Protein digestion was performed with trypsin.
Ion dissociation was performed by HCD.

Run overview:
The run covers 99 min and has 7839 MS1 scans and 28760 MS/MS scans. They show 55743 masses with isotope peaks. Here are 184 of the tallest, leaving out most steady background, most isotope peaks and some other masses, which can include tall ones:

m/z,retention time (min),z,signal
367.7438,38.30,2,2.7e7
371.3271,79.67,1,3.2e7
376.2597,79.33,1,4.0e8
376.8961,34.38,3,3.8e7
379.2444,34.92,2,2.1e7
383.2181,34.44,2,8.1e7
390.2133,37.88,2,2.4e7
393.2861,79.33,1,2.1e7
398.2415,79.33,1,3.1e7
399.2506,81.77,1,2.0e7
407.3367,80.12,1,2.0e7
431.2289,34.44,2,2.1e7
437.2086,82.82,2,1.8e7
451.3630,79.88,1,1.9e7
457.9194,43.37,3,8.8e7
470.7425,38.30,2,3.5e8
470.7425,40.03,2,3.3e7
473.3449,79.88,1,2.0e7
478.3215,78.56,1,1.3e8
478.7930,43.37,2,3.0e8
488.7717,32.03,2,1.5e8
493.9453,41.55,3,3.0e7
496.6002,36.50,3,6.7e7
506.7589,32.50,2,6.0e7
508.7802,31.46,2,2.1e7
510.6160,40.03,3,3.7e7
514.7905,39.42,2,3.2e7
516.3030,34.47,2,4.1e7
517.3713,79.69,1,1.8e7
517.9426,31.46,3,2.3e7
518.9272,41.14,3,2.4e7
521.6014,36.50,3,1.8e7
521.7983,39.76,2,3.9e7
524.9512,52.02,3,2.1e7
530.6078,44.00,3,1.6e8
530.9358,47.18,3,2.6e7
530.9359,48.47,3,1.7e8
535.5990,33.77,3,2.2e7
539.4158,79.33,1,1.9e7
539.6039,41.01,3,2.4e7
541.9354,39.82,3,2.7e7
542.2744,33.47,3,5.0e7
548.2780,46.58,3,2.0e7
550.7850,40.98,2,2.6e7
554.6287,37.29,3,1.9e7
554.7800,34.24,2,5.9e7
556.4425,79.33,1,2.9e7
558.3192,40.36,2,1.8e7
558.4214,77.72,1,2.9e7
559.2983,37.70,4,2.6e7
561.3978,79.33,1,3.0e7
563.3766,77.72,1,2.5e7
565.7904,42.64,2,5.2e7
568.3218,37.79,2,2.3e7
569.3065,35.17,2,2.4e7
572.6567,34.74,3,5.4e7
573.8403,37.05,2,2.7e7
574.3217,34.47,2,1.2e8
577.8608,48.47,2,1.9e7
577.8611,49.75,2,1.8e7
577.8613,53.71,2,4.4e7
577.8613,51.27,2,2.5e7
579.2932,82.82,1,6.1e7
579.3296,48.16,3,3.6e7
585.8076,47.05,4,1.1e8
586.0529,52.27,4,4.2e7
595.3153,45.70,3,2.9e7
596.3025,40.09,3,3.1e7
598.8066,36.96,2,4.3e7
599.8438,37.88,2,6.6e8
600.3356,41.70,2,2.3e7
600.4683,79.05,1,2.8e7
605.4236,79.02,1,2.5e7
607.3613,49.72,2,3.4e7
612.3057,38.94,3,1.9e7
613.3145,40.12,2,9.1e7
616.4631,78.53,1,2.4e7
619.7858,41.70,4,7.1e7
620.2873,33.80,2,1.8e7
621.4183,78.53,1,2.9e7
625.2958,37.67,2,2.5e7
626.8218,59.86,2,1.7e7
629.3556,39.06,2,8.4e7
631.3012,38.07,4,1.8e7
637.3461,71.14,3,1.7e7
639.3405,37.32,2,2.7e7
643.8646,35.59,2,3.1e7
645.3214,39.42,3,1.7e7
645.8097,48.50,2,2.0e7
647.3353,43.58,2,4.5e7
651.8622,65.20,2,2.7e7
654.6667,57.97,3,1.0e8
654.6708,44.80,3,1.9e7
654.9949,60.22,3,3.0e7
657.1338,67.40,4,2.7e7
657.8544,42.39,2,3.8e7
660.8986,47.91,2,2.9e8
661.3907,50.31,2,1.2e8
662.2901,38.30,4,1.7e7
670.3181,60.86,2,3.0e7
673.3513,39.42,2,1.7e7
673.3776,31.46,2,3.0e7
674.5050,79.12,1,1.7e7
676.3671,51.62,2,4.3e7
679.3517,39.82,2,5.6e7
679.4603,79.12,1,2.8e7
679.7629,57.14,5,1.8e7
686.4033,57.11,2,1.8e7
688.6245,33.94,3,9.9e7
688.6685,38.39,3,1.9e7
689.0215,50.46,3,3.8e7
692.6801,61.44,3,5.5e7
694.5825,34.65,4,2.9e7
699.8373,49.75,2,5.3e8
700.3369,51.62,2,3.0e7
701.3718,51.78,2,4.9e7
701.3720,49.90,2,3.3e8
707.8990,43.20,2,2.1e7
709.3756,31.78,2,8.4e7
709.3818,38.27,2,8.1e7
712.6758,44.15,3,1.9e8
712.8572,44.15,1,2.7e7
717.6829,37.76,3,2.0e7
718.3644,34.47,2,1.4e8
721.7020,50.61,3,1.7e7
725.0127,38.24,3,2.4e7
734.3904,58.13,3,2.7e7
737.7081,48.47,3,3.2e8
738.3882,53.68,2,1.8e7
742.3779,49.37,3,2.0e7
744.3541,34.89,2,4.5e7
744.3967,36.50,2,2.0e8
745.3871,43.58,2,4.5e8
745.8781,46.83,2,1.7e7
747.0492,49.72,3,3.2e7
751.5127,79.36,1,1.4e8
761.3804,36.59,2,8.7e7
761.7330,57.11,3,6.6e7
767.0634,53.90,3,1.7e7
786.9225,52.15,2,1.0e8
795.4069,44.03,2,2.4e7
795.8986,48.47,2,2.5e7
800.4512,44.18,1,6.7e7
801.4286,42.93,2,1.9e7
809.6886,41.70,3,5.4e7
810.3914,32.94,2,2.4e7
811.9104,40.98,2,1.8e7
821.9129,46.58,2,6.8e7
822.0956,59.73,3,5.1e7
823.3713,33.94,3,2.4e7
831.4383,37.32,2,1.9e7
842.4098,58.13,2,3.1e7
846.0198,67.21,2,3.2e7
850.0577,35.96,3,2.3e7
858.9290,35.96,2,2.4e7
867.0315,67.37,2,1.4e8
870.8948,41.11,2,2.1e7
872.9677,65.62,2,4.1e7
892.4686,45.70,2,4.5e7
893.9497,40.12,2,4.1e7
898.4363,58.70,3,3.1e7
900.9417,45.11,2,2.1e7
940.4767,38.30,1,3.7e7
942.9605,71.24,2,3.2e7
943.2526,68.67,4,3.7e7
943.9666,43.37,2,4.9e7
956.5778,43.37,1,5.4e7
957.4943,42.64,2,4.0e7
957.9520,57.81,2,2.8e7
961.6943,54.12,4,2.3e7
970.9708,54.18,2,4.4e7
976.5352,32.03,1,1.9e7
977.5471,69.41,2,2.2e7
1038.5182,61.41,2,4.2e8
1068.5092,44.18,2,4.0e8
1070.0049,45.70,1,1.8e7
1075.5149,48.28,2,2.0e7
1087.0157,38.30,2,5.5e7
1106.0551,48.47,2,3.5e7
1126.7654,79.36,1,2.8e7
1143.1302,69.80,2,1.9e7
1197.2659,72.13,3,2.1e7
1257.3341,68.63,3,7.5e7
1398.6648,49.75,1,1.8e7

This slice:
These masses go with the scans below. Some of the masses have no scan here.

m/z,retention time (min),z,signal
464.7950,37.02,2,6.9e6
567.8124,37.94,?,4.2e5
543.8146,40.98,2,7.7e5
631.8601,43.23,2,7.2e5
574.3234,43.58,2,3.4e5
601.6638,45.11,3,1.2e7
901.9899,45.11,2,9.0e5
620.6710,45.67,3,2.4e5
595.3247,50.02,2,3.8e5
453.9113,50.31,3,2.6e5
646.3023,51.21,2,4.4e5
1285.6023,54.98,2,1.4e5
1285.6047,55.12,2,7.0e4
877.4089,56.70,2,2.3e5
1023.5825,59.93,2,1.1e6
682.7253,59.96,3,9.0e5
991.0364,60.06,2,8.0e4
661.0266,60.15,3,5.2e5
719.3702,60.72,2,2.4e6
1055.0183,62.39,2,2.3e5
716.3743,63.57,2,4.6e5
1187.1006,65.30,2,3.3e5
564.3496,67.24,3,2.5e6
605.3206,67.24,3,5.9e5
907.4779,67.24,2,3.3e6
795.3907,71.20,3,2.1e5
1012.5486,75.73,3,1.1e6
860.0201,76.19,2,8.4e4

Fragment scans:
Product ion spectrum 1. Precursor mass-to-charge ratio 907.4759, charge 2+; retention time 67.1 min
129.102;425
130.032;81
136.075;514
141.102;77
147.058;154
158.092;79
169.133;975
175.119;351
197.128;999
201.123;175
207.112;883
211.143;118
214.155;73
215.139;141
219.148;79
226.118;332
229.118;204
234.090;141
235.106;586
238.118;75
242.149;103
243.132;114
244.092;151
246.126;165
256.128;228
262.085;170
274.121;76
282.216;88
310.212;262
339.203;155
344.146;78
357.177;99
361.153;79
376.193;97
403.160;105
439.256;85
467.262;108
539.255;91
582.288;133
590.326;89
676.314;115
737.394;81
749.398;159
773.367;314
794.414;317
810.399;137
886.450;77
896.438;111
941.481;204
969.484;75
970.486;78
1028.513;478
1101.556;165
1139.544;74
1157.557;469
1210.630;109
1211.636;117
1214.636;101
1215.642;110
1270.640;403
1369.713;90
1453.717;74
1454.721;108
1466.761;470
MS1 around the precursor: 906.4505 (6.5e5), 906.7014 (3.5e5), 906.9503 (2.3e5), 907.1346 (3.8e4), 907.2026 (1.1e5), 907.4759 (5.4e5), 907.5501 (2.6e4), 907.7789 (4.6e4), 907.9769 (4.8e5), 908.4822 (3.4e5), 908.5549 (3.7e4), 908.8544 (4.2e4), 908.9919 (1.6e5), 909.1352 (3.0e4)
Plausible peptides:
* AYLPVIESFGFSSQLR	high, 99%
Marked peaks:
| m/z | ion |
|---|---|
| 207.112 | a2 |
| 235.106 | b2 |
| 136.075 | imm. Y |
| 1028.513 | y9 |
| 1466.761 | y13 |
| 1157.557 | y10 |
| 1270.640 | y11 |
| 175.119 | y1 |
| 794.414 | y7 |
| 310.212 | internal-LPV |
| 941.481 | y8 |
| 1369.713 | y12 |
| 590.326 | y5 |
| 439.256 | internal-PVIE |
| 737.394 | y6 |
| 158.092 | y1-NH3 |
| 1139.544 | y10-H2O |

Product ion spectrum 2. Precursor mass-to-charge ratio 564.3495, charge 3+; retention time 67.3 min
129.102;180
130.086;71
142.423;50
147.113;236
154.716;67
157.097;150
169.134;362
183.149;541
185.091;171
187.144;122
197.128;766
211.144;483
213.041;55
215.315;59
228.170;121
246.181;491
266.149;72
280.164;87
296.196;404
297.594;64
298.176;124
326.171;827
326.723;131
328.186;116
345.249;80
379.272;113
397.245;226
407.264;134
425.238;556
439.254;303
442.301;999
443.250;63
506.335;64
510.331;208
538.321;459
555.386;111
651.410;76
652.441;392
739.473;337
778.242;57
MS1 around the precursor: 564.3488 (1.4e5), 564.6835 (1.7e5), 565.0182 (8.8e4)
Plausible peptides:
* LPLDVISTLSPLPVVK	low, 50%
* LPLDVISTISPLPVVK	low, 50%
Marked peaks (first sequence):
| m/z | ion |
|---|---|
| 442.301 | y4 |
| 326.171 | internal-PLD |
| 197.128 | internal-PV |
| 425.238 | internal-PLDV |
| 183.149 | a2 |
| 246.181 | y2 |
| 211.144 | b2 |
| 538.321 | b5 |
| 296.196 | internal-PVV |
| 652.441 | y6 |
| 169.134 | internal-PV-CO |
| 739.473 | y7 |
| 439.254 | b4 |
| 147.113 | y1 |
| 510.331 | a5 |
| 129.102 | y1-H2O |
| 185.091 | internal-SP |
| 157.097 | internal-SP-CO |
| 407.264 | internal-PLPV |
| 326.723 | y6++ |
| 298.176 | internal-LSP |
| 228.170 | y2-H2O |
| 328.186 | internal-LDV |
| 555.386 | y5 |
| 280.164 | internal-LSP-H2O |
| 345.249 | y3 |
| 651.410 | b6 |
| 130.086 | y1-NH3 |
| 506.335 | internal-PLPVV |

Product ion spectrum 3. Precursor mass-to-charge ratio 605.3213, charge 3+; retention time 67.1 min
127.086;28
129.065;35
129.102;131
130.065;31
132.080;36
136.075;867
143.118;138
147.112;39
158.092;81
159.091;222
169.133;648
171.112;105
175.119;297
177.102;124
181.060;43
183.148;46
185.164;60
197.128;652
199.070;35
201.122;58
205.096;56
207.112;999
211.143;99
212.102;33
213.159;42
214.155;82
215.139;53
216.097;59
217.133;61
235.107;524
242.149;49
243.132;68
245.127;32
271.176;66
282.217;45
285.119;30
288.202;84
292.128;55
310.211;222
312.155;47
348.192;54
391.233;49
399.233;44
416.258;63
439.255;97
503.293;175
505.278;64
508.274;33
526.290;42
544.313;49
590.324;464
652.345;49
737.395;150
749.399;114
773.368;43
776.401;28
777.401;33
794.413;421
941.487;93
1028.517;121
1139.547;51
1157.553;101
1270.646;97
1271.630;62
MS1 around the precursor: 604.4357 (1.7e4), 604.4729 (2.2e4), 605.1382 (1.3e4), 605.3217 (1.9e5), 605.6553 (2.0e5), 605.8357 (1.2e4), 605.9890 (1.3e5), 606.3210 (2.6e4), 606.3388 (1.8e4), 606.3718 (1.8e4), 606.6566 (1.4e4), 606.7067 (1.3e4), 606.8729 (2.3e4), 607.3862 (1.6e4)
Same neutral mass as scan 1, in a different charge state and at about the same time. The peaks in common include scan 1's y1, y5, y6, y7, y8, y9, y10 and y11.
Plausible peptides:
* AYLPVIESFGFSSQLR	high, 99%
Marked peaks:
| m/z | ion |
|---|---|
| 207.112 | a2 |
| 136.075 | imm. Y |
| 197.128 | internal-PV |
| 169.133 | internal-PV-CO |
| 235.107 | b2 |
| 590.324 | y5 |
| 794.413 | y7 |
| 175.119 | y1 |
| 310.211 | internal-LPV |
| 503.293 | y4 |
| 737.395 | y6 |
| 177.102 | internal-FG-CO |
| 1028.517 | y9 |
| 1157.553 | y10 |
| 211.143 | internal-LP |
| 439.255 | internal-PVIE |
| 1270.646 | y11 |
| 941.487 | y8 |
| 288.202 | y2 |
| 214.155 | internal-QL-CO |
| 158.092 | y1-NH3 |
| 243.132 | internal-IE |
| 271.176 | y2-NH3 |
| 416.258 | y3 |
| 185.164 | internal-VI-CO |
| 216.097 | internal-SQ |
| 205.096 | internal-FG |
| 292.128 | internal-SFG |
| 348.192 | b3 |
| 215.139 | internal-IE-CO |
| 1139.547 | y10-H2O |
| 544.313 | b5 |
| 242.149 | internal-QL |
| 183.148 | internal-LP-CO |
| 399.233 | y3-NH3 |
| 213.159 | internal-VI |
| 526.290 | internal-PVIES |
| 776.401 | y7-H2O |

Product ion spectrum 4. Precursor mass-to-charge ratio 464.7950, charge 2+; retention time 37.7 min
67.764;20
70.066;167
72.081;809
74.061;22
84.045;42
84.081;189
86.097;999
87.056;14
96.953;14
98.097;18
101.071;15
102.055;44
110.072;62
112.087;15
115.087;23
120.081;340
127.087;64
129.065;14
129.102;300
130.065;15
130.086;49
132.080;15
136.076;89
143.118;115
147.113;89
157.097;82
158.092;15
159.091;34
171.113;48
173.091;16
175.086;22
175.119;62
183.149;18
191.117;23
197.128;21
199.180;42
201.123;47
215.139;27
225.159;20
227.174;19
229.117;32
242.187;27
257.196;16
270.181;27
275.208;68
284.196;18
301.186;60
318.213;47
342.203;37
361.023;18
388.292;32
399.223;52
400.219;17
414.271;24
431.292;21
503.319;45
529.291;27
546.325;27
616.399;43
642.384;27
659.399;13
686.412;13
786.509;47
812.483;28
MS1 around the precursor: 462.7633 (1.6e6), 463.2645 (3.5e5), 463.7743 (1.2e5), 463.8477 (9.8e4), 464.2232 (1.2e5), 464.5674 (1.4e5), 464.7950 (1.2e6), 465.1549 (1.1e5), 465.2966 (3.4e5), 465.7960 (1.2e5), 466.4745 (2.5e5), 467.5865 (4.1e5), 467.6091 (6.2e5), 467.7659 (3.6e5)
Plausible peptides:
* VGLLDIK[Carbamyl]K	medium, 65%
Marked peaks:
| m/z | ion |
|---|---|
| 86.097 | imm. L/I |
| 72.081 | imm. V |
| 129.102 | a2 |
| 84.081 | imm. K-NH3 |
| 143.118 | internal-GL-CO |
| 147.113 | y1 |
| 157.097 | b2 |
| 301.186 | y2-NH3 |
| 399.223 | internal-GLLD |
| 130.086 | y1-NH3 |
| 171.113 | internal-GL |
| 201.123 | internal-LD-CO |
| 318.213 | y2 |
| 199.180 | internal-LL-CO |
| 342.203 | internal-LLD |
| 229.117 | internal-LD |
| 812.483 | y7-NH3 |
| 242.187 | a3 |
| 270.181 | b3 |
| 642.384 | y5-NH3 |
| 529.291 | y4-NH3 |
| 546.325 | y4 |
| 414.271 | y3-NH3 |
| 431.292 | y3 |
| 227.174 | internal-LL |
| 284.196 | internal-GLL |
| 400.219 | internal-DIK[Carbamyl] |

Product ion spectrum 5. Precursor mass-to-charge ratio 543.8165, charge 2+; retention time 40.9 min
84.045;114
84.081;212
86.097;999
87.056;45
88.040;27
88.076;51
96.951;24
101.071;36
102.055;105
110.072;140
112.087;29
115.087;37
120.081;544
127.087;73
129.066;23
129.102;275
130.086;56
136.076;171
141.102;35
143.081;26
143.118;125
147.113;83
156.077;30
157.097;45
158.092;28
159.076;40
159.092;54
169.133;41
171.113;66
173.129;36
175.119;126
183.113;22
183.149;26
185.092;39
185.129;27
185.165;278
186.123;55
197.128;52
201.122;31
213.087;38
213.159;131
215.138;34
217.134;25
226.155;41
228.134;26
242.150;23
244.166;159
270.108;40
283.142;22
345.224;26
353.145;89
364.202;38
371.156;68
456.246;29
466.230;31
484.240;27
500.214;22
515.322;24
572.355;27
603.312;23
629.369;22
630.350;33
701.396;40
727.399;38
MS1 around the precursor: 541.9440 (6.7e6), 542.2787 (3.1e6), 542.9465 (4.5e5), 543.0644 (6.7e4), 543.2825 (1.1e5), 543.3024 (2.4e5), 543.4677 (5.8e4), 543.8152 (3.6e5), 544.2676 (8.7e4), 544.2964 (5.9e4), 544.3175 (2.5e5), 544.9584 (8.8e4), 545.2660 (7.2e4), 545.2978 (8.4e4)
Plausible peptides:
* LVFPDGTIPK	low, 60%
Marked peaks:
| m/z | ion |
|---|---|
| 86.097 | imm. L/I |
| 120.081 | imm. F |
| 185.165 | a2 |
| 129.102 | y1-H2O |
| 84.081 | imm. K-NH3 |
| 244.166 | y2 |
| 213.159 | b2 |
| 147.113 | y1 |
| 371.156 | internal-PDGT |
| 130.086 | y1-NH3 |
| 197.128 | internal-TI-H2O |
| 226.155 | y2-H2O |
| 270.108 | internal-PDG |
| 159.076 | internal-GT |
| 185.092 | internal-PD-CO |
| 727.399 | y7 |
| 213.087 | internal-PD |
| 364.202 | y7++ |
| 215.138 | internal-TI |
| 630.350 | y6 |
| 88.040 | imm. D |
| 484.240 | internal-PDGTI |
| 515.322 | y5 |

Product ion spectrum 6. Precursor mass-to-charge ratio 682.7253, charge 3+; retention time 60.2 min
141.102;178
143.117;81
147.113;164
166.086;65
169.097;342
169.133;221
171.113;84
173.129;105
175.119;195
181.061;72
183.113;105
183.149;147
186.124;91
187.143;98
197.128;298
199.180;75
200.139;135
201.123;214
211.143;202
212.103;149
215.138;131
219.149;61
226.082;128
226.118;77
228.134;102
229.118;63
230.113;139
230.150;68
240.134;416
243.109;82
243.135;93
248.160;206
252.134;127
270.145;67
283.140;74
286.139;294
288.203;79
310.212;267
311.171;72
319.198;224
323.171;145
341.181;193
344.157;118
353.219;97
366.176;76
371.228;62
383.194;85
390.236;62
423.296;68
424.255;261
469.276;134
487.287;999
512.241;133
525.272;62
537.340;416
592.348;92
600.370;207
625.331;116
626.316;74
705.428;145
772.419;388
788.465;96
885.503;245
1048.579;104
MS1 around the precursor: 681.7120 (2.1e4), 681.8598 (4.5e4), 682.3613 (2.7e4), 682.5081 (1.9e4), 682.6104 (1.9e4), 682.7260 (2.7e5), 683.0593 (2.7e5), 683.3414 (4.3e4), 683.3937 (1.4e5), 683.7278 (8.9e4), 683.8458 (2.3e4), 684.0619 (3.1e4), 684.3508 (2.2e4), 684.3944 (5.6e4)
Plausible peptides:
* IPVINPATQNIIGDIPAATK	high, 99%
Marked peaks:
| m/z | ion |
|---|---|
| 487.287 | y5 |
| 537.340 | b5 |
| 240.134 | internal-PAA |
| 772.419 | y8 |
| 169.097 | internal-PA |
| 197.128 | internal-PV |
| 286.139 | internal-IGD |
| 310.212 | b3 |
| 424.255 | internal-PVIN |
| 885.503 | y9 |
| 319.198 | y3 |
| 169.133 | internal-PV-CO |
| 201.123 | internal-DI-CO |
| 600.370 | y6 |
| 248.160 | y2 |
| 211.143 | b2 |
| 341.181 | internal-PAAT |
| 141.102 | internal-PA-CO |
| 147.113 | y1 |
| 212.103 | internal-NP |
| 183.149 | a2 |
| 705.428 | b7 |
| 230.113 | internal-TQ |
| 200.139 | internal-IN-CO |
| 469.276 | y5-H2O |
| 252.134 | internal-PAT-H2O |
| 344.157 | internal-TQN |
| 625.331 | internal-PATQNI |
| 1048.579 | b10 |
| 228.134 | internal-IN |
| 353.219 | internal-IPAA |
| 788.465 | b8-H2O |
| 592.348 | internal-PVINPA |
| 383.194 | internal-GDIP |
| 171.113 | internal-IG |
| 243.109 | internal-QN |
| 143.117 | internal-IG-CO |
| 283.140 | internal-NPA |
| 230.150 | y2-H2O |
| 423.296 | b4 |
| 270.145 | internal-PAT |
| 229.118 | internal-DI |
| 390.236 | y4 |

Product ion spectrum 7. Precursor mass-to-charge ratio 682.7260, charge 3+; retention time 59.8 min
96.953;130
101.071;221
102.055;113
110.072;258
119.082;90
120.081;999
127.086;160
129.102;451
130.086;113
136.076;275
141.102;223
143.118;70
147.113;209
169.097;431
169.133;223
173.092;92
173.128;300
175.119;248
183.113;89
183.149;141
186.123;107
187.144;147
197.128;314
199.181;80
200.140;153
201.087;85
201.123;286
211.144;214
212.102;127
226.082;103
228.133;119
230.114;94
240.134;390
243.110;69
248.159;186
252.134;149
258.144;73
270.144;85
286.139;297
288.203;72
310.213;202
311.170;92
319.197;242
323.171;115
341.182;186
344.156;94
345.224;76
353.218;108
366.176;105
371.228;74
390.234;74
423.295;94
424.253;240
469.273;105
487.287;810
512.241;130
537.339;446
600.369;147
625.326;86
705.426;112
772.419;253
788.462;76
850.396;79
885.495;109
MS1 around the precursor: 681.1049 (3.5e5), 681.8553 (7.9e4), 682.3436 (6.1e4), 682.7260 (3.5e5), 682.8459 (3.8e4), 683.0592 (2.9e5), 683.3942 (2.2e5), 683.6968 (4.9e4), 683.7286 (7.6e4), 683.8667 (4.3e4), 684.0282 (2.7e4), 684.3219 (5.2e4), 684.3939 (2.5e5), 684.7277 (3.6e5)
Same precursor as scan 6 and at about the same time. The peaks in common include that scan's y1, y2, y3, y4, y5, y6, y8 and y9.
Plausible peptides:
* IPVINPATQNIIGDIPAATK	high, 99%
Marked peaks:
| m/z | ion |
|---|---|
| 487.287 | y5 |
| 129.102 | y1-H2O |
| 537.339 | b5 |
| 240.134 | internal-PAA |
| 286.139 | internal-IGD |
| 772.419 | y8 |
| 319.197 | y3 |
| 424.253 | internal-PVIN |
| 101.071 | imm. Q |
| 211.144 | b2 |
| 147.113 | y1 |
| 310.213 | b3 |
| 248.159 | y2 |
| 341.182 | internal-PAAT |
| 252.134 | internal-PAT-H2O |
| 600.369 | y6 |
| 183.149 | a2 |
| 130.086 | y1-NH3 |
| 705.426 | b7 |
| 885.495 | y9 |
| 353.218 | internal-IPAA |
| 469.273 | y5-H2O |
| 423.295 | b4 |
| 344.156 | internal-TQN |
| 625.326 | internal-PATQNI |
| 270.144 | internal-PAT |
| 788.462 | b8-H2O |
| 390.234 | y4 |

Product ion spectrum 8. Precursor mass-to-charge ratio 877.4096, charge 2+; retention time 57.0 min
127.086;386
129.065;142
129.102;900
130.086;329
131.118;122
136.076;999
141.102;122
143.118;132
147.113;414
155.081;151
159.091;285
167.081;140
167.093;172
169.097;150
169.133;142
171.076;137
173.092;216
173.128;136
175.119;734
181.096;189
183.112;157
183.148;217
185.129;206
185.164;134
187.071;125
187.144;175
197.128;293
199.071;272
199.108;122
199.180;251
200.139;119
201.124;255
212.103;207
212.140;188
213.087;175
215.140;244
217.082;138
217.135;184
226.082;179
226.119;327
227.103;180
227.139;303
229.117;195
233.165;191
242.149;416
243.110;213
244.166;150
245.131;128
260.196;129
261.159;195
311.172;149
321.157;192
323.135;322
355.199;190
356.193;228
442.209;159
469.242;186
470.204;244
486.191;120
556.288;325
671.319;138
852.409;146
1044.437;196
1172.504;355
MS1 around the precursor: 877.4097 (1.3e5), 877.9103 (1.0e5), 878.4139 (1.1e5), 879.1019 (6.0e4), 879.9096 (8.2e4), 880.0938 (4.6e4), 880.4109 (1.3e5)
Plausible peptides:
* [Acetyl]-ALQNIGAGNSDDAFYR	high, 99%
Marked peaks:
| m/z | ion |
|---|---|
| 136.076 | imm. Y |
| 175.119 | y1 |
| 242.149 | internal-IGA |
| 1172.504 | y11 |
| 556.288 | y4 |
| 227.139 | b2 |
| 356.193 | internal-LQN |
| 243.110 | internal-AGN |
| 1044.437 | y9 |
| 321.157 | y2-NH3 |
| 355.199 | b3 |
| 469.242 | b4 |
| 671.319 | y5 |

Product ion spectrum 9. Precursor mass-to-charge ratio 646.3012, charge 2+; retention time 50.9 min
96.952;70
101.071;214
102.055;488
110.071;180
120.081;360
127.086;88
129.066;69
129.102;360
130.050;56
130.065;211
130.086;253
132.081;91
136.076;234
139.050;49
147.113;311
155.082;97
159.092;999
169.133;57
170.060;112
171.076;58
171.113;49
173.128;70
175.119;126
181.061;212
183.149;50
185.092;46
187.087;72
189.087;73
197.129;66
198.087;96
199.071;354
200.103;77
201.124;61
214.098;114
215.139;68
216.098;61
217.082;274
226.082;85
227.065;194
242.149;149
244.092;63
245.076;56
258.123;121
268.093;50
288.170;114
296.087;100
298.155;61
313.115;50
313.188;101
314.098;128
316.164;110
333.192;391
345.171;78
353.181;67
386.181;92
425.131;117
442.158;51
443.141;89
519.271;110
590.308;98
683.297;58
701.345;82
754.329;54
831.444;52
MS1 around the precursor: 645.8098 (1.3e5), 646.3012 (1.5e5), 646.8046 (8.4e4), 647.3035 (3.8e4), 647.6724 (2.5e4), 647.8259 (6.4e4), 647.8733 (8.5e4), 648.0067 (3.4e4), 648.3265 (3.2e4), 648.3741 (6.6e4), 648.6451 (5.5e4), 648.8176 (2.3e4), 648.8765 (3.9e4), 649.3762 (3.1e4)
Plausible peptides:
* EDSELQAWWK	high, 99%
Marked peaks:
| m/z | ion |
|---|---|
| 159.092 | imm. W |
| 102.055 | a1 |
| 333.192 | y2 |
| 129.102 | y1-H2O |
| 147.113 | y1 |
| 217.082 | a2 |
| 130.086 | y1-NH3 |
| 101.071 | imm. Q |
| 227.065 | b2-H2O |
| 242.149 | internal-LQ |
| 314.098 | b3-H2O |
| 258.123 | internal-AW |
| 316.164 | y2-NH3 |
| 519.271 | y3 |
| 313.188 | internal-LQA |
| 590.308 | y4 |
| 386.181 | internal-QAW |
| 443.141 | b4-H2O |
| 701.345 | y5-NH3 |
| 200.103 | internal-QA |
| 245.076 | b2 |
| 831.444 | y6 |

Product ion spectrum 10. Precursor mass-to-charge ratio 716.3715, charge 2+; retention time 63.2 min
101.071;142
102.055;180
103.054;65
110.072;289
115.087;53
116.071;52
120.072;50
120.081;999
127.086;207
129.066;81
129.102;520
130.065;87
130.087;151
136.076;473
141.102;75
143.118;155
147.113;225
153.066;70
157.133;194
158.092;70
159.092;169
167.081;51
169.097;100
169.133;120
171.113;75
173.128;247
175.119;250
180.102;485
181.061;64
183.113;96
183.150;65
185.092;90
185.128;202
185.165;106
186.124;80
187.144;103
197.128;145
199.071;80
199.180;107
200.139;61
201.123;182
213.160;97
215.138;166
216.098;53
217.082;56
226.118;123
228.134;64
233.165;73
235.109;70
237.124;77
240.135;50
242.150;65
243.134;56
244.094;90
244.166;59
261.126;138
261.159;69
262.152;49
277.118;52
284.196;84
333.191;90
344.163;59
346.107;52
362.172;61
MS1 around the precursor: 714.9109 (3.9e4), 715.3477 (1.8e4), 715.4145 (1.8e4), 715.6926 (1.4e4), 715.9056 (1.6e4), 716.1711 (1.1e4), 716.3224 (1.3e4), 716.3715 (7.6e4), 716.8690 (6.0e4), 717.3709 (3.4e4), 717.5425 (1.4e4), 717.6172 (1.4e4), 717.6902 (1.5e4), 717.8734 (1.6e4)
Plausible peptides:
* LM[Oxidation]TLAGVYSFWK	fairly high, 90%
Marked peaks:
| m/z | ion |
|---|---|
| 120.081 | imm. F |
| 129.102 | y1-H2O |
| 136.076 | imm. Y |
| 147.113 | y1 |
| 159.092 | imm. W |
| 130.087 | y1-NH3 |
| 197.128 | b2-CH4SO |
| 261.126 | b2 |
| 333.191 | y2 |
| 242.150 | internal-LAG |
| 228.134 | internal-AGV |
| 362.172 | b3 |
| 344.163 | b3-H2O |

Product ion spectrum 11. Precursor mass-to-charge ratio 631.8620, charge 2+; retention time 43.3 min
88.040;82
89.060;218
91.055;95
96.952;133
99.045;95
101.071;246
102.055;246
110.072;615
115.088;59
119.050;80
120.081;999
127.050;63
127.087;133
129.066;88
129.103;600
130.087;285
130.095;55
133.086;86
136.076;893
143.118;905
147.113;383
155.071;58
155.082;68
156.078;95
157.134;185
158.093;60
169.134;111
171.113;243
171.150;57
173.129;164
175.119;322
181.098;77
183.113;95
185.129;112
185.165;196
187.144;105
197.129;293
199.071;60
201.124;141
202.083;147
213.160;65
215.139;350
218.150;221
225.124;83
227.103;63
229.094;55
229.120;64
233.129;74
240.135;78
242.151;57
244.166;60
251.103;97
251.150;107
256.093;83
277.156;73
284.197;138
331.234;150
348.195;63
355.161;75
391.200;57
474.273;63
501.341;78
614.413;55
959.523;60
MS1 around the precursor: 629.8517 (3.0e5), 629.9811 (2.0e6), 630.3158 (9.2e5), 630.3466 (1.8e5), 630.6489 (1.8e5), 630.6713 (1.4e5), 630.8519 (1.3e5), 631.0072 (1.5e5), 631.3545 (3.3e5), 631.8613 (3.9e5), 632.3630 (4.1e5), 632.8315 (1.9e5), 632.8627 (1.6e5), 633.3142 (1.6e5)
Plausible peptides:
* GISNNYIAVLAK	medium, 80%
Marked peaks:
| m/z | ion |
|---|---|
| 143.118 | a2 |
| 136.076 | imm. Y |
| 129.103 | y1-H2O |
| 147.113 | y1 |
| 130.087 | y1-NH3 |
| 171.113 | b2 |
| 218.150 | y2 |
| 331.234 | y3 |
| 201.124 | y2-NH3 |
| 284.197 | internal-IAV |
| 501.341 | y5 |
| 240.135 | b3-H2O |
| 355.161 | b4-NH3 |
| 348.195 | internal-YIA |
| 391.200 | internal-NYI |

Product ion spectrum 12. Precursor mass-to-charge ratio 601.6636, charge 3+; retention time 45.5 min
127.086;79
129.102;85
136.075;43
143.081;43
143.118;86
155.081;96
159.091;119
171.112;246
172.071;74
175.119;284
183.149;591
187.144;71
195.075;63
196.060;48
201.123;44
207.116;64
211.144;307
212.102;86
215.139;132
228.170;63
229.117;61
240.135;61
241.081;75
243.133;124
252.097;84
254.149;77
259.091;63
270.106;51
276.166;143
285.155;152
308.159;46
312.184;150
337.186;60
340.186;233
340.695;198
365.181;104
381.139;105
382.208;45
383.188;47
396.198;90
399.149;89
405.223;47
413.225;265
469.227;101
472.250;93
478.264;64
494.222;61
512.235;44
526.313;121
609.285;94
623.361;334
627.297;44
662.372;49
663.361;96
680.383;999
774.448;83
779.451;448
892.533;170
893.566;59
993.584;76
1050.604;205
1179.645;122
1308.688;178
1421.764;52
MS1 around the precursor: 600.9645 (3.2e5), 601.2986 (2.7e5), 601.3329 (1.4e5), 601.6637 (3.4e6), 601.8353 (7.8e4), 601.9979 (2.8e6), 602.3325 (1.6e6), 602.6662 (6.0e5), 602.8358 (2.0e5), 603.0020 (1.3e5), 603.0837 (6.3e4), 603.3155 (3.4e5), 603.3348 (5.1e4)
Plausible peptides:
* IGNPLEEGTLVGPLHTR	high, 99%
Marked peaks:
| m/z | ion |
|---|---|
| 680.383 | y6 |
| 183.149 | internal-PL-CO |
| 779.451 | y7 |
| 623.361 | y5 |
| 211.144 | internal-PL |
| 175.119 | y1 |
| 413.225 | y3 |
| 171.112 | b2 |
| 340.186 | internal-PLE |
| 1050.604 | y10 |
| 340.695 | y6++ |
| 1308.688 | y12 |
| 892.533 | y8 |
| 285.155 | b3 |
| 312.184 | y5++ |
| 276.166 | y2 |
| 215.139 | internal-TL |
| 243.133 | internal-LE |
| 1179.645 | y11 |
| 526.313 | y4 |
| 365.181 | b4-NH3 |
| 469.227 | internal-PLEE |
| 663.361 | y6-NH3 |
| 155.081 | internal-GP |
| 396.198 | y3-NH3 |
| 212.102 | internal-NP |
| 143.118 | a2 |
| 127.086 | internal-GP-CO |
| 254.149 | internal-VGP |
| 993.584 | y9 |
| 241.081 | internal-EE-H2O |
| 172.071 | internal-GN |
| 187.144 | internal-TL-CO |
| 478.264 | b5-NH3 |
| 207.116 | y3++ |
| 259.091 | internal-EE |
| 1421.764 | y13 |
| 662.372 | y6-H2O |
| 405.223 | internal-GPLH |
| 382.208 | b4 |
| 627.297 | internal-PLEEGT |

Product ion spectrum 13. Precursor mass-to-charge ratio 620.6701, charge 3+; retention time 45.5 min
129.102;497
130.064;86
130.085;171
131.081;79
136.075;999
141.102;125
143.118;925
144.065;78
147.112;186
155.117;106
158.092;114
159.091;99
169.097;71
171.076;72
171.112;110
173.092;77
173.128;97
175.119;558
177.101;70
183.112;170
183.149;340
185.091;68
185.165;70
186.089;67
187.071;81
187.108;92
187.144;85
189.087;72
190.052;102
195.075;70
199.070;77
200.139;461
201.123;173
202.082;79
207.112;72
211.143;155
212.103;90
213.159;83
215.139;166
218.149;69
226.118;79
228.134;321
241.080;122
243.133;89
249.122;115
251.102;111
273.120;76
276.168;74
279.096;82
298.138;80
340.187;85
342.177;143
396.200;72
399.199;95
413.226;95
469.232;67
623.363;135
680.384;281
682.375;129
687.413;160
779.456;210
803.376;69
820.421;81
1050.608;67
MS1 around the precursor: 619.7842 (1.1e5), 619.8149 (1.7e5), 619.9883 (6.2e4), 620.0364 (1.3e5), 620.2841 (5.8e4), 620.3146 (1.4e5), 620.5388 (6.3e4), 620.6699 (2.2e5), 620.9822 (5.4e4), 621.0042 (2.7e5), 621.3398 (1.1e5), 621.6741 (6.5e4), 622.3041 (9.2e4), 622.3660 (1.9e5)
Relative to scan 12, the neutral mass is about 57.02 Da heavier. Shared peaks include scan 12's y1, y2, y3, y5, y6, y7 and y10. Shifted by that mass: that scan's b2 to 228.134, b3 to 342.177.
Plausible peptides:
* [Carbamidomethyl]-IGNPLEEGTLVGPLHTR	fairly high, 85%
Marked peaks:
| m/z | ion |
|---|---|
| 143.118 | a1 |
| 175.119 | y1 |
| 200.139 | a2 |
| 228.134 | b2 |
| 680.384 | y6 |
| 779.456 | y7 |
| 342.177 | b3 |
| 623.363 | y5 |
| 158.092 | y1-NH3 |
| 171.112 | b1 |
| 413.226 | y3 |
| 340.187 | internal-PLE |
| 276.168 | y2 |
| 396.200 | y3-NH3 |
| 1050.608 | y10 |
| 469.232 | internal-PLEE |

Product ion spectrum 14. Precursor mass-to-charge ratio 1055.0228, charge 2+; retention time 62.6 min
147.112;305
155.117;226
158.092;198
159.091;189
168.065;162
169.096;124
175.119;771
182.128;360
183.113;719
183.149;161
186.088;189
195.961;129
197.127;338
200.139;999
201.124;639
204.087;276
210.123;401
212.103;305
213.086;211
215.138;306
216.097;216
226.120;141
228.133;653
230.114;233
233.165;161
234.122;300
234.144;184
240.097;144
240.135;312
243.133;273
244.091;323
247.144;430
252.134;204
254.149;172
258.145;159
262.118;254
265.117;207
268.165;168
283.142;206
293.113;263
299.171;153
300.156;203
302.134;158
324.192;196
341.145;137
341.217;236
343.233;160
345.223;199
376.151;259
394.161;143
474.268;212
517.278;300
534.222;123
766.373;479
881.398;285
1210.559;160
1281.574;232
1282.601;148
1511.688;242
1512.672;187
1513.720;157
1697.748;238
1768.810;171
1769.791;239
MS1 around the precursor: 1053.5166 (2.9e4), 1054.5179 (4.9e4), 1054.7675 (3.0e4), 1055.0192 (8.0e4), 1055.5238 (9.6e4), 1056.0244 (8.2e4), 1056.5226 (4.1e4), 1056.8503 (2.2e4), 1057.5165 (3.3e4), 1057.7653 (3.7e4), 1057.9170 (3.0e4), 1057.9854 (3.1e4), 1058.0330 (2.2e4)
Plausible peptides:
* QVIASVTEATLDDYEEGLR	high, 99%
Marked peaks:
| m/z | ion |
|---|---|
| 200.139 | a2 |
| 175.119 | y1 |
| 228.133 | b2 |
| 766.373 | y6 |
| 210.123 | b2-H2O |
| 240.135 | internal-ASV-H2O |
| 881.398 | y7 |
| 1511.688 | y13 |
| 341.217 | b3 |
| 1281.574 | y11 |
| 474.268 | y4 |
| 300.156 | internal-EGL |
| 345.223 | y3 |
| 158.092 | y1-NH3 |
| 324.192 | b3-NH3 |
| 1768.810 | y16 |
| 1210.559 | y10 |
| 258.145 | internal-ASV |
| 302.134 | internal-TEA |

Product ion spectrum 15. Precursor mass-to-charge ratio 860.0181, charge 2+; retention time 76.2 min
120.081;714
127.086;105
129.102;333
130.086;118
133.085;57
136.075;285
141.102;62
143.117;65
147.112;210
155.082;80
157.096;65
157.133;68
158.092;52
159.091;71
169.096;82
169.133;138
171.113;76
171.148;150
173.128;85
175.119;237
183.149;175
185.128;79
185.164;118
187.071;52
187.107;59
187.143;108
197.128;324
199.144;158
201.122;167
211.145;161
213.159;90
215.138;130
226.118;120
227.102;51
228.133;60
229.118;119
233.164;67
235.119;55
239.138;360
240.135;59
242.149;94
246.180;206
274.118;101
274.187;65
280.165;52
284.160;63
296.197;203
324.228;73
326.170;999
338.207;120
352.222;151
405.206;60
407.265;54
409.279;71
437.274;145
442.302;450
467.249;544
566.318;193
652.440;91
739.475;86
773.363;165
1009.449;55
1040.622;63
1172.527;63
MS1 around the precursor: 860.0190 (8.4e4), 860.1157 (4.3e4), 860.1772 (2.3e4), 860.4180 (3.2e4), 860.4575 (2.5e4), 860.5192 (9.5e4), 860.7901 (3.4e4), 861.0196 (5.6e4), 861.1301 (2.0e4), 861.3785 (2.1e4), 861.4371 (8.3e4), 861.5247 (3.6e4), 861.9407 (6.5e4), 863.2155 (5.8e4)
Plausible peptides:
* [Formyl]-LPLDVISTLSPLPVVK	low, 45%
* [Formyl]-LPLDVISTISPLPVVK	low, 45%
Marked peaks (first sequence):
| m/z | ion |
|---|---|
| 326.170 | internal-PLD |
| 467.249 | b4 |
| 442.302 | y4 |
| 239.138 | b2 |
| 129.102 | y1-H2O |
| 147.112 | y1 |
| 246.180 | y2 |
| 296.197 | internal-PVV |
| 566.318 | b5 |
| 211.145 | a2 |
| 352.222 | b3 |
| 130.086 | y1-NH3 |
| 652.440 | y6 |
| 739.475 | y7 |
| 324.228 | a3 |
| 409.279 | internal-LPVV |
| 407.265 | internal-PLPV |

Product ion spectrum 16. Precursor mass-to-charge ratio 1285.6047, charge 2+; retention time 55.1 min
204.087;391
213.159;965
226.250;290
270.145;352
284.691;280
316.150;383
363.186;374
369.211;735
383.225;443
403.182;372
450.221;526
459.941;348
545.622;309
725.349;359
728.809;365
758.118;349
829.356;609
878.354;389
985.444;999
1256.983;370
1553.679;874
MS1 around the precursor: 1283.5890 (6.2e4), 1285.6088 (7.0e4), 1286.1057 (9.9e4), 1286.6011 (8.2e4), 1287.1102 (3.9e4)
Plausible peptides:
* LVSSIDSDSIPGLEGN[Deamidated]GVSYESSEK	fairly high, 90%
Marked peaks:
| m/z | ion |
|---|---|
| 985.444 | y9 |
| 213.159 | b2 |
| 1553.679 | y15 |
| 369.211 | b4-H2O |
| 829.356 | y7 |
| 450.221 | y4 |
| 316.150 | internal-SID |
| 363.186 | y3 |
| 403.182 | internal-SSID |

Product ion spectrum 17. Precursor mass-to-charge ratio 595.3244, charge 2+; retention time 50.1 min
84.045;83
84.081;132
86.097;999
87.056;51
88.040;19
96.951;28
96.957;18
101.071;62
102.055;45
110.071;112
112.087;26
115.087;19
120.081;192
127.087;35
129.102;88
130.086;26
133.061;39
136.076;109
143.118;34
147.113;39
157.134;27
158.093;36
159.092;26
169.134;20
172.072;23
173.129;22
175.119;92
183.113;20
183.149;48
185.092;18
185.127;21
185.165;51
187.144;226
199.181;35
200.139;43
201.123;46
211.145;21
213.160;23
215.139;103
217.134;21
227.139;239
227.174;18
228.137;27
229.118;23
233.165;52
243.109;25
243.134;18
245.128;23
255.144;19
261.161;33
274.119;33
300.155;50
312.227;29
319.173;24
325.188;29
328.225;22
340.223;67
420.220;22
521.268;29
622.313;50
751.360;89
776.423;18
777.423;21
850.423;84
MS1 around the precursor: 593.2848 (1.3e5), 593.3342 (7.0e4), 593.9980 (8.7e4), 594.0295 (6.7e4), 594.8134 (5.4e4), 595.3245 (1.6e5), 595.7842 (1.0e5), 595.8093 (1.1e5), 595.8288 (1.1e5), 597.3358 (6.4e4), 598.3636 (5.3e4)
Plausible peptides:
* [Acetyl]-ALLVETTTSGR	high, 99%
Marked peaks:
| m/z | ion |
|---|---|
| 86.097 | imm. L/I |
| 227.139 | b2 |
| 175.119 | y1 |
| 751.360 | y7 |
| 850.423 | y8 |
| 84.045 | imm. E-H2O |
| 340.223 | b3 |
| 185.165 | internal-LV-CO |
| 622.313 | y6 |
| 201.123 | internal-VE-CO |
| 102.055 | imm. E |
| 158.093 | y1-NH3 |
| 199.181 | internal-LL-CO |
| 312.227 | a3 |
| 521.268 | y5 |
| 112.087 | imm. R-NH3 |
| 319.173 | y3 |
| 213.160 | internal-LV |
| 229.118 | internal-VE |
| 420.220 | y4 |
| 227.174 | internal-LL |

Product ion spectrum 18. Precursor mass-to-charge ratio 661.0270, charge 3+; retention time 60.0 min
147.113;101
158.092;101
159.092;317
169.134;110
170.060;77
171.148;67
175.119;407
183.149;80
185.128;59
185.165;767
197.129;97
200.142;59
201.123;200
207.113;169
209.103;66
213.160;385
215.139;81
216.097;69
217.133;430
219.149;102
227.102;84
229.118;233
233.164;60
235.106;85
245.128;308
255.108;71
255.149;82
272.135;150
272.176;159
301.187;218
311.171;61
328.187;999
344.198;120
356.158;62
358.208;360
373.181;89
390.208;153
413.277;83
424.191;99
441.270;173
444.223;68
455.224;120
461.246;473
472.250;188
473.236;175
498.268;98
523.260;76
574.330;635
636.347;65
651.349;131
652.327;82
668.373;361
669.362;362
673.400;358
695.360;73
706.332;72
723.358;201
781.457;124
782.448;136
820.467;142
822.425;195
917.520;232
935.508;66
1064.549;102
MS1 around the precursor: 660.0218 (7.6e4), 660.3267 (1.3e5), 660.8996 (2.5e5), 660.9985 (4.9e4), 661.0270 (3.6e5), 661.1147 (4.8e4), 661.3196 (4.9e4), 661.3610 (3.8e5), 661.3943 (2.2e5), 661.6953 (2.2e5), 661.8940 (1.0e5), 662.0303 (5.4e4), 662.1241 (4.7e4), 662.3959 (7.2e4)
Plausible peptides:
* WLNTHAVIEPFVIATNR	high, 99%
Marked peaks:
| m/z | ion |
|---|---|
| 574.330 | y5 |
| 461.246 | y4 |
| 175.119 | y1 |
| 673.400 | y6 |
| 159.092 | imm. W |
| 917.520 | y8 |
| 723.358 | b6 |
| 822.425 | b7 |
| 473.236 | internal-EPFV |
| 272.176 | a2 |
| 390.208 | y3 |
| 272.135 | y2-NH3 |
| 820.467 | y7 |
| 344.198 | internal-PFV |
| 1064.549 | b9 |
| 158.092 | y1-NH3 |
| 424.191 | internal-NTHA |
| 373.181 | y3-NH3 |
| 695.360 | a6 |
| 706.332 | b6-NH3 |
| 444.223 | y4-NH3 |
| 935.508 | b8 |

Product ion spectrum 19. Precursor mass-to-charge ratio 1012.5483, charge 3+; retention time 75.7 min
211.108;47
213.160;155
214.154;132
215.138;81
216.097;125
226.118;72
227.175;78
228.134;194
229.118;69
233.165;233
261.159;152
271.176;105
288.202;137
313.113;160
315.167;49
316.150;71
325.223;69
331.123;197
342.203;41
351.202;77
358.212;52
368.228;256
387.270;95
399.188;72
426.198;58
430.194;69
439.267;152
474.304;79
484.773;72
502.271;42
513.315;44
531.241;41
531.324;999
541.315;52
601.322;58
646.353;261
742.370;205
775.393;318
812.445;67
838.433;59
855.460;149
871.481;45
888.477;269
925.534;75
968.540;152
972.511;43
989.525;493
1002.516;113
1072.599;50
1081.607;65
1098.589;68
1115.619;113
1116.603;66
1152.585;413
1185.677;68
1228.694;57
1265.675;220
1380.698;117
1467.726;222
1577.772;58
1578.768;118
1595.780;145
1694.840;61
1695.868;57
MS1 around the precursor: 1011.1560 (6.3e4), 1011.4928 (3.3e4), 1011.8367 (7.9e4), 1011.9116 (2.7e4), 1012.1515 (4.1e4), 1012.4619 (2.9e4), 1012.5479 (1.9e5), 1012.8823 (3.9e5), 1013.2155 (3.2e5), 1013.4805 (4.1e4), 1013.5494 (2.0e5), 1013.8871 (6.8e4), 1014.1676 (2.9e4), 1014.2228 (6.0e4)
Plausible peptides: no reliable match

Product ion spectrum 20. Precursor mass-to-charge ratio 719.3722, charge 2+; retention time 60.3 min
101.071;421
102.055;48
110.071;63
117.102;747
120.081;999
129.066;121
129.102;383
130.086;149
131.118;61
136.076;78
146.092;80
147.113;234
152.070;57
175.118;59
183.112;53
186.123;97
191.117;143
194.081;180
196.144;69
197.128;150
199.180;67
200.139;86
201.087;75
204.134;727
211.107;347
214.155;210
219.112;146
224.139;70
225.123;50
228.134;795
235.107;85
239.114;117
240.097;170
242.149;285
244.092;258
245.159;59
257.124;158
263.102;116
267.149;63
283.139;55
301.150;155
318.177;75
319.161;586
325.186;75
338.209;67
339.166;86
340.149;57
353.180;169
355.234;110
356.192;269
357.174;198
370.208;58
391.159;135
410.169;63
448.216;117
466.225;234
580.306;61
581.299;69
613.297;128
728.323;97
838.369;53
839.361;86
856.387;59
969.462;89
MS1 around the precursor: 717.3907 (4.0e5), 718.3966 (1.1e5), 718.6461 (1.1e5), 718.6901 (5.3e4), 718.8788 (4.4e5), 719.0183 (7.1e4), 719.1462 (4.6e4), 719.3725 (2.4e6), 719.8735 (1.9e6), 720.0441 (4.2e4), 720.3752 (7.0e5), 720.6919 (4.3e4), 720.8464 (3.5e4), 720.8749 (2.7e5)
Plausible peptides:
* VQELLQDFFNGK	fairly high, 90%
Marked peaks:
| m/z | ion |
|---|---|
| 120.081 | imm. F |
| 228.134 | b2 |
| 204.134 | y2 |
| 101.071 | imm. Q |
| 129.102 | y1-H2O |
| 211.107 | b2-NH3 |
| 147.113 | y1 |
| 357.174 | b3 |
| 301.150 | y3-NH3 |
| 130.086 | y1-NH3 |
| 391.159 | internal-QDF |
| 448.216 | y4-NH3 |
| 355.234 | internal-LLQ |
| 186.123 | y2-H2O |
| 339.166 | b3-H2O |
| 200.139 | a2 |
| 318.177 | y3 |
| 410.169 | internal-DFF |
| 340.149 | b3-NH3 |
| 838.369 | y7-NH3 |
| 102.055 | imm. E |

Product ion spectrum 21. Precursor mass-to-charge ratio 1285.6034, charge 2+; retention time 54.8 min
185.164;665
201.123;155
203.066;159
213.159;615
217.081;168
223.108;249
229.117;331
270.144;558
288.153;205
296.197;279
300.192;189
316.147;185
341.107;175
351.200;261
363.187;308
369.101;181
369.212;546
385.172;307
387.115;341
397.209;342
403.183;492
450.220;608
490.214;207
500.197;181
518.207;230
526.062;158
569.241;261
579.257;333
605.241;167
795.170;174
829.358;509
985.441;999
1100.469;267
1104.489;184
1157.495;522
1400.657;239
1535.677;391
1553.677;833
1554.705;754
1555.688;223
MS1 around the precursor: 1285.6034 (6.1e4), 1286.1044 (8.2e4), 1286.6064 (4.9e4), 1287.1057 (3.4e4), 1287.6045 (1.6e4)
The same precursor as scan 16 and at about the same time. The peaks in common include that scan's b2, y3, y4, y7, y9 and y15.
Plausible peptides:
* LVSSIDSDSIPGLEGN[Deamidated]GVSYESSEK	fairly high, 90%
Marked peaks:
| m/z | ion |
|---|---|
| 985.441 | y9 |
| 1553.677 | y15 |
| 185.164 | a2 |
| 213.159 | b2 |
| 450.220 | y4 |
| 270.144 | internal-SSI-H2O |
| 369.212 | b4-H2O |
| 1157.495 | y11 |
| 829.358 | y7 |
| 403.183 | internal-SSID |
| 1535.677 | y15-H2O |
| 397.209 | internal-PGLE |
| 579.257 | y5 |
| 229.117 | internal-ID |
| 363.187 | y3 |
| 1100.469 | y10 |
| 288.153 | internal-SSI |
| 300.192 | b3 |
| 316.147 | internal-SID |
| 217.081 | internal-ES |
| 203.066 | internal-DS |
| 201.123 | internal-SI |

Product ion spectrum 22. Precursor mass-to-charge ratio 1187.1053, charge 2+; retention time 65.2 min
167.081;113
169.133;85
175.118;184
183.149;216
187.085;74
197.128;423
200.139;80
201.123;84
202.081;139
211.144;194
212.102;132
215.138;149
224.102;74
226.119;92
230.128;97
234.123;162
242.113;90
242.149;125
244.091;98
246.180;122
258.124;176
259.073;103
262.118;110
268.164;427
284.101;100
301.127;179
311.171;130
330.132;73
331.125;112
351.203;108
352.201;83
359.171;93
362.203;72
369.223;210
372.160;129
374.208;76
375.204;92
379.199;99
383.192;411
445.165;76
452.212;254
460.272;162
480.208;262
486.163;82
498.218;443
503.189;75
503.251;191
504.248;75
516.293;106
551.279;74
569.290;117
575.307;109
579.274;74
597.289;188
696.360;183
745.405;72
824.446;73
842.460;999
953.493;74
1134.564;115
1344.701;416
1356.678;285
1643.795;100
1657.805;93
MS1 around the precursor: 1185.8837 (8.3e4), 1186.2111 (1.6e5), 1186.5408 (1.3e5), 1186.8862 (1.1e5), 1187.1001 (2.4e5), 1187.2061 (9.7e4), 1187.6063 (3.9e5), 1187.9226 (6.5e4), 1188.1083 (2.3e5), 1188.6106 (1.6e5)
Plausible peptides:
* ITAWNSDQLPIYEPGLDDVVK	fairly high, 90%
Marked peaks:
| m/z | ion |
|---|---|
| 842.460 | y8 |
| 498.218 | internal-PGLDD |
| 268.164 | b3-H2O |
| 197.128 | b2-H2O |
| 1344.701 | y12 |
| 383.192 | internal-PGLD |
| 503.251 | internal-PIYE |
| 597.289 | internal-PGLDDV |
| 460.272 | y4 |
| 215.138 | b2 |
| 246.180 | y2 |
| 1134.564 | y10 |
| 331.125 | internal-SDQ |
| 575.307 | y5 |
| 359.171 | internal-TAW |
| 445.165 | internal-NSDQ |
| 374.208 | internal-PIY |
| 503.189 | internal-WNSD |
| 953.493 | y9-H2O |
| 824.446 | y8-H2O |
| 745.405 | y7 |

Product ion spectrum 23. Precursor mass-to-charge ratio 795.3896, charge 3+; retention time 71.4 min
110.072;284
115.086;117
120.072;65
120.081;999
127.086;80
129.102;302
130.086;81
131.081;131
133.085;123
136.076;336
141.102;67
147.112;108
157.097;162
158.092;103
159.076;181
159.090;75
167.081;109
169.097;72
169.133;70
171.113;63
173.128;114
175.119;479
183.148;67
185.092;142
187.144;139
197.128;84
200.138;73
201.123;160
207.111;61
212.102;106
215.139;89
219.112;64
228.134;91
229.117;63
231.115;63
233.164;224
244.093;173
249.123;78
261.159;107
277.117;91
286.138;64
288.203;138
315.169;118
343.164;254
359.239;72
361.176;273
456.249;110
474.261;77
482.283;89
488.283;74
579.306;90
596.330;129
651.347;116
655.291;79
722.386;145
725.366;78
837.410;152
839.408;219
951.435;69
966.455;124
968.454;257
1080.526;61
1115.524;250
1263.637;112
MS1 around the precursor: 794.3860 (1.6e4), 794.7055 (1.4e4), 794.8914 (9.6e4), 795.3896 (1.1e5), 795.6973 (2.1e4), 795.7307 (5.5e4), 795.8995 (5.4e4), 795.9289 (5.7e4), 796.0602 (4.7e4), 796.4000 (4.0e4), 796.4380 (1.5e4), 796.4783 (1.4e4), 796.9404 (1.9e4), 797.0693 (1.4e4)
Plausible peptides:
* SAASNLFTEISPSLEDAYEALR	fairly high, 90%
Marked peaks:
| m/z | ion |
|---|---|
| 120.081 | imm. F |
| 175.119 | y1 |
| 136.076 | imm. Y |
| 159.076 | b2 |
| 837.410 | y7 |
| 722.386 | y6 |
| 288.203 | y2 |
| 131.081 | a2 |
| 966.455 | y8 |
| 315.169 | internal-SNL |
| 651.347 | y5 |
| 212.102 | b3-H2O |
| 158.092 | y1-NH3 |
| 488.283 | y4 |
| 359.239 | y3 |

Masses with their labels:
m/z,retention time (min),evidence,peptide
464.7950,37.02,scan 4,VGLLDIK[Carbamyl]K (uncertain)
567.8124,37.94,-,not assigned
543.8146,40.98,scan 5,LVFPDGTIPK (uncertain)
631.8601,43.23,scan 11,GISNNYIAVLAK (uncertain)
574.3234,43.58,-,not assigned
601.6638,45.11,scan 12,IGNPLEEGTLVGPLHTR
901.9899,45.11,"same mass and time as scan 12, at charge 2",IGNPLEEGTLVGPLHTR
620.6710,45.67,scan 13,[Carbamidomethyl]-IGNPLEEGTLVGPLHTR
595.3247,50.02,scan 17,[Acetyl]-ALLVETTTSGR
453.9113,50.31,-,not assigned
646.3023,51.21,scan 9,EDSELQAWWK
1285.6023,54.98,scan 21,LVSSIDSDSIPGLEGN[Deamidated]GVSYESSEK
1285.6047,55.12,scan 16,LVSSIDSDSIPGLEGN[Deamidated]GVSYESSEK
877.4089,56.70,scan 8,[Acetyl]-ALQNIGAGNSDDAFYR
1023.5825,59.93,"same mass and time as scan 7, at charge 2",IPVINPATQNIIGDIPAATK
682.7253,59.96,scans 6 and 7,IPVINPATQNIIGDIPAATK
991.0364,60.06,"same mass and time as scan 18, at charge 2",WLNTHAVIEPFVIATNR
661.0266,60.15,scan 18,WLNTHAVIEPFVIATNR
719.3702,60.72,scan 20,VQELLQDFFNGK
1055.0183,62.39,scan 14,QVIASVTEATLDDYEEGLR
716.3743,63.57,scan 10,LM[Oxidation]TLAGVYSFWK
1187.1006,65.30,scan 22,ITAWNSDQLPIYEPGLDDVVK
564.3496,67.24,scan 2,LPLDVISTLSPLPVVK (I or L uncertain)
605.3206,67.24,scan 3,AYLPVIESFGFSSQLR
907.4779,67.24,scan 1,AYLPVIESFGFSSQLR
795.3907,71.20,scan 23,SAASNLFTEISPSLEDAYEALR
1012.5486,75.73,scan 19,not assigned
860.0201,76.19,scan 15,[Formyl]-LPLDVISTLSPLPVVK (I or L uncertain)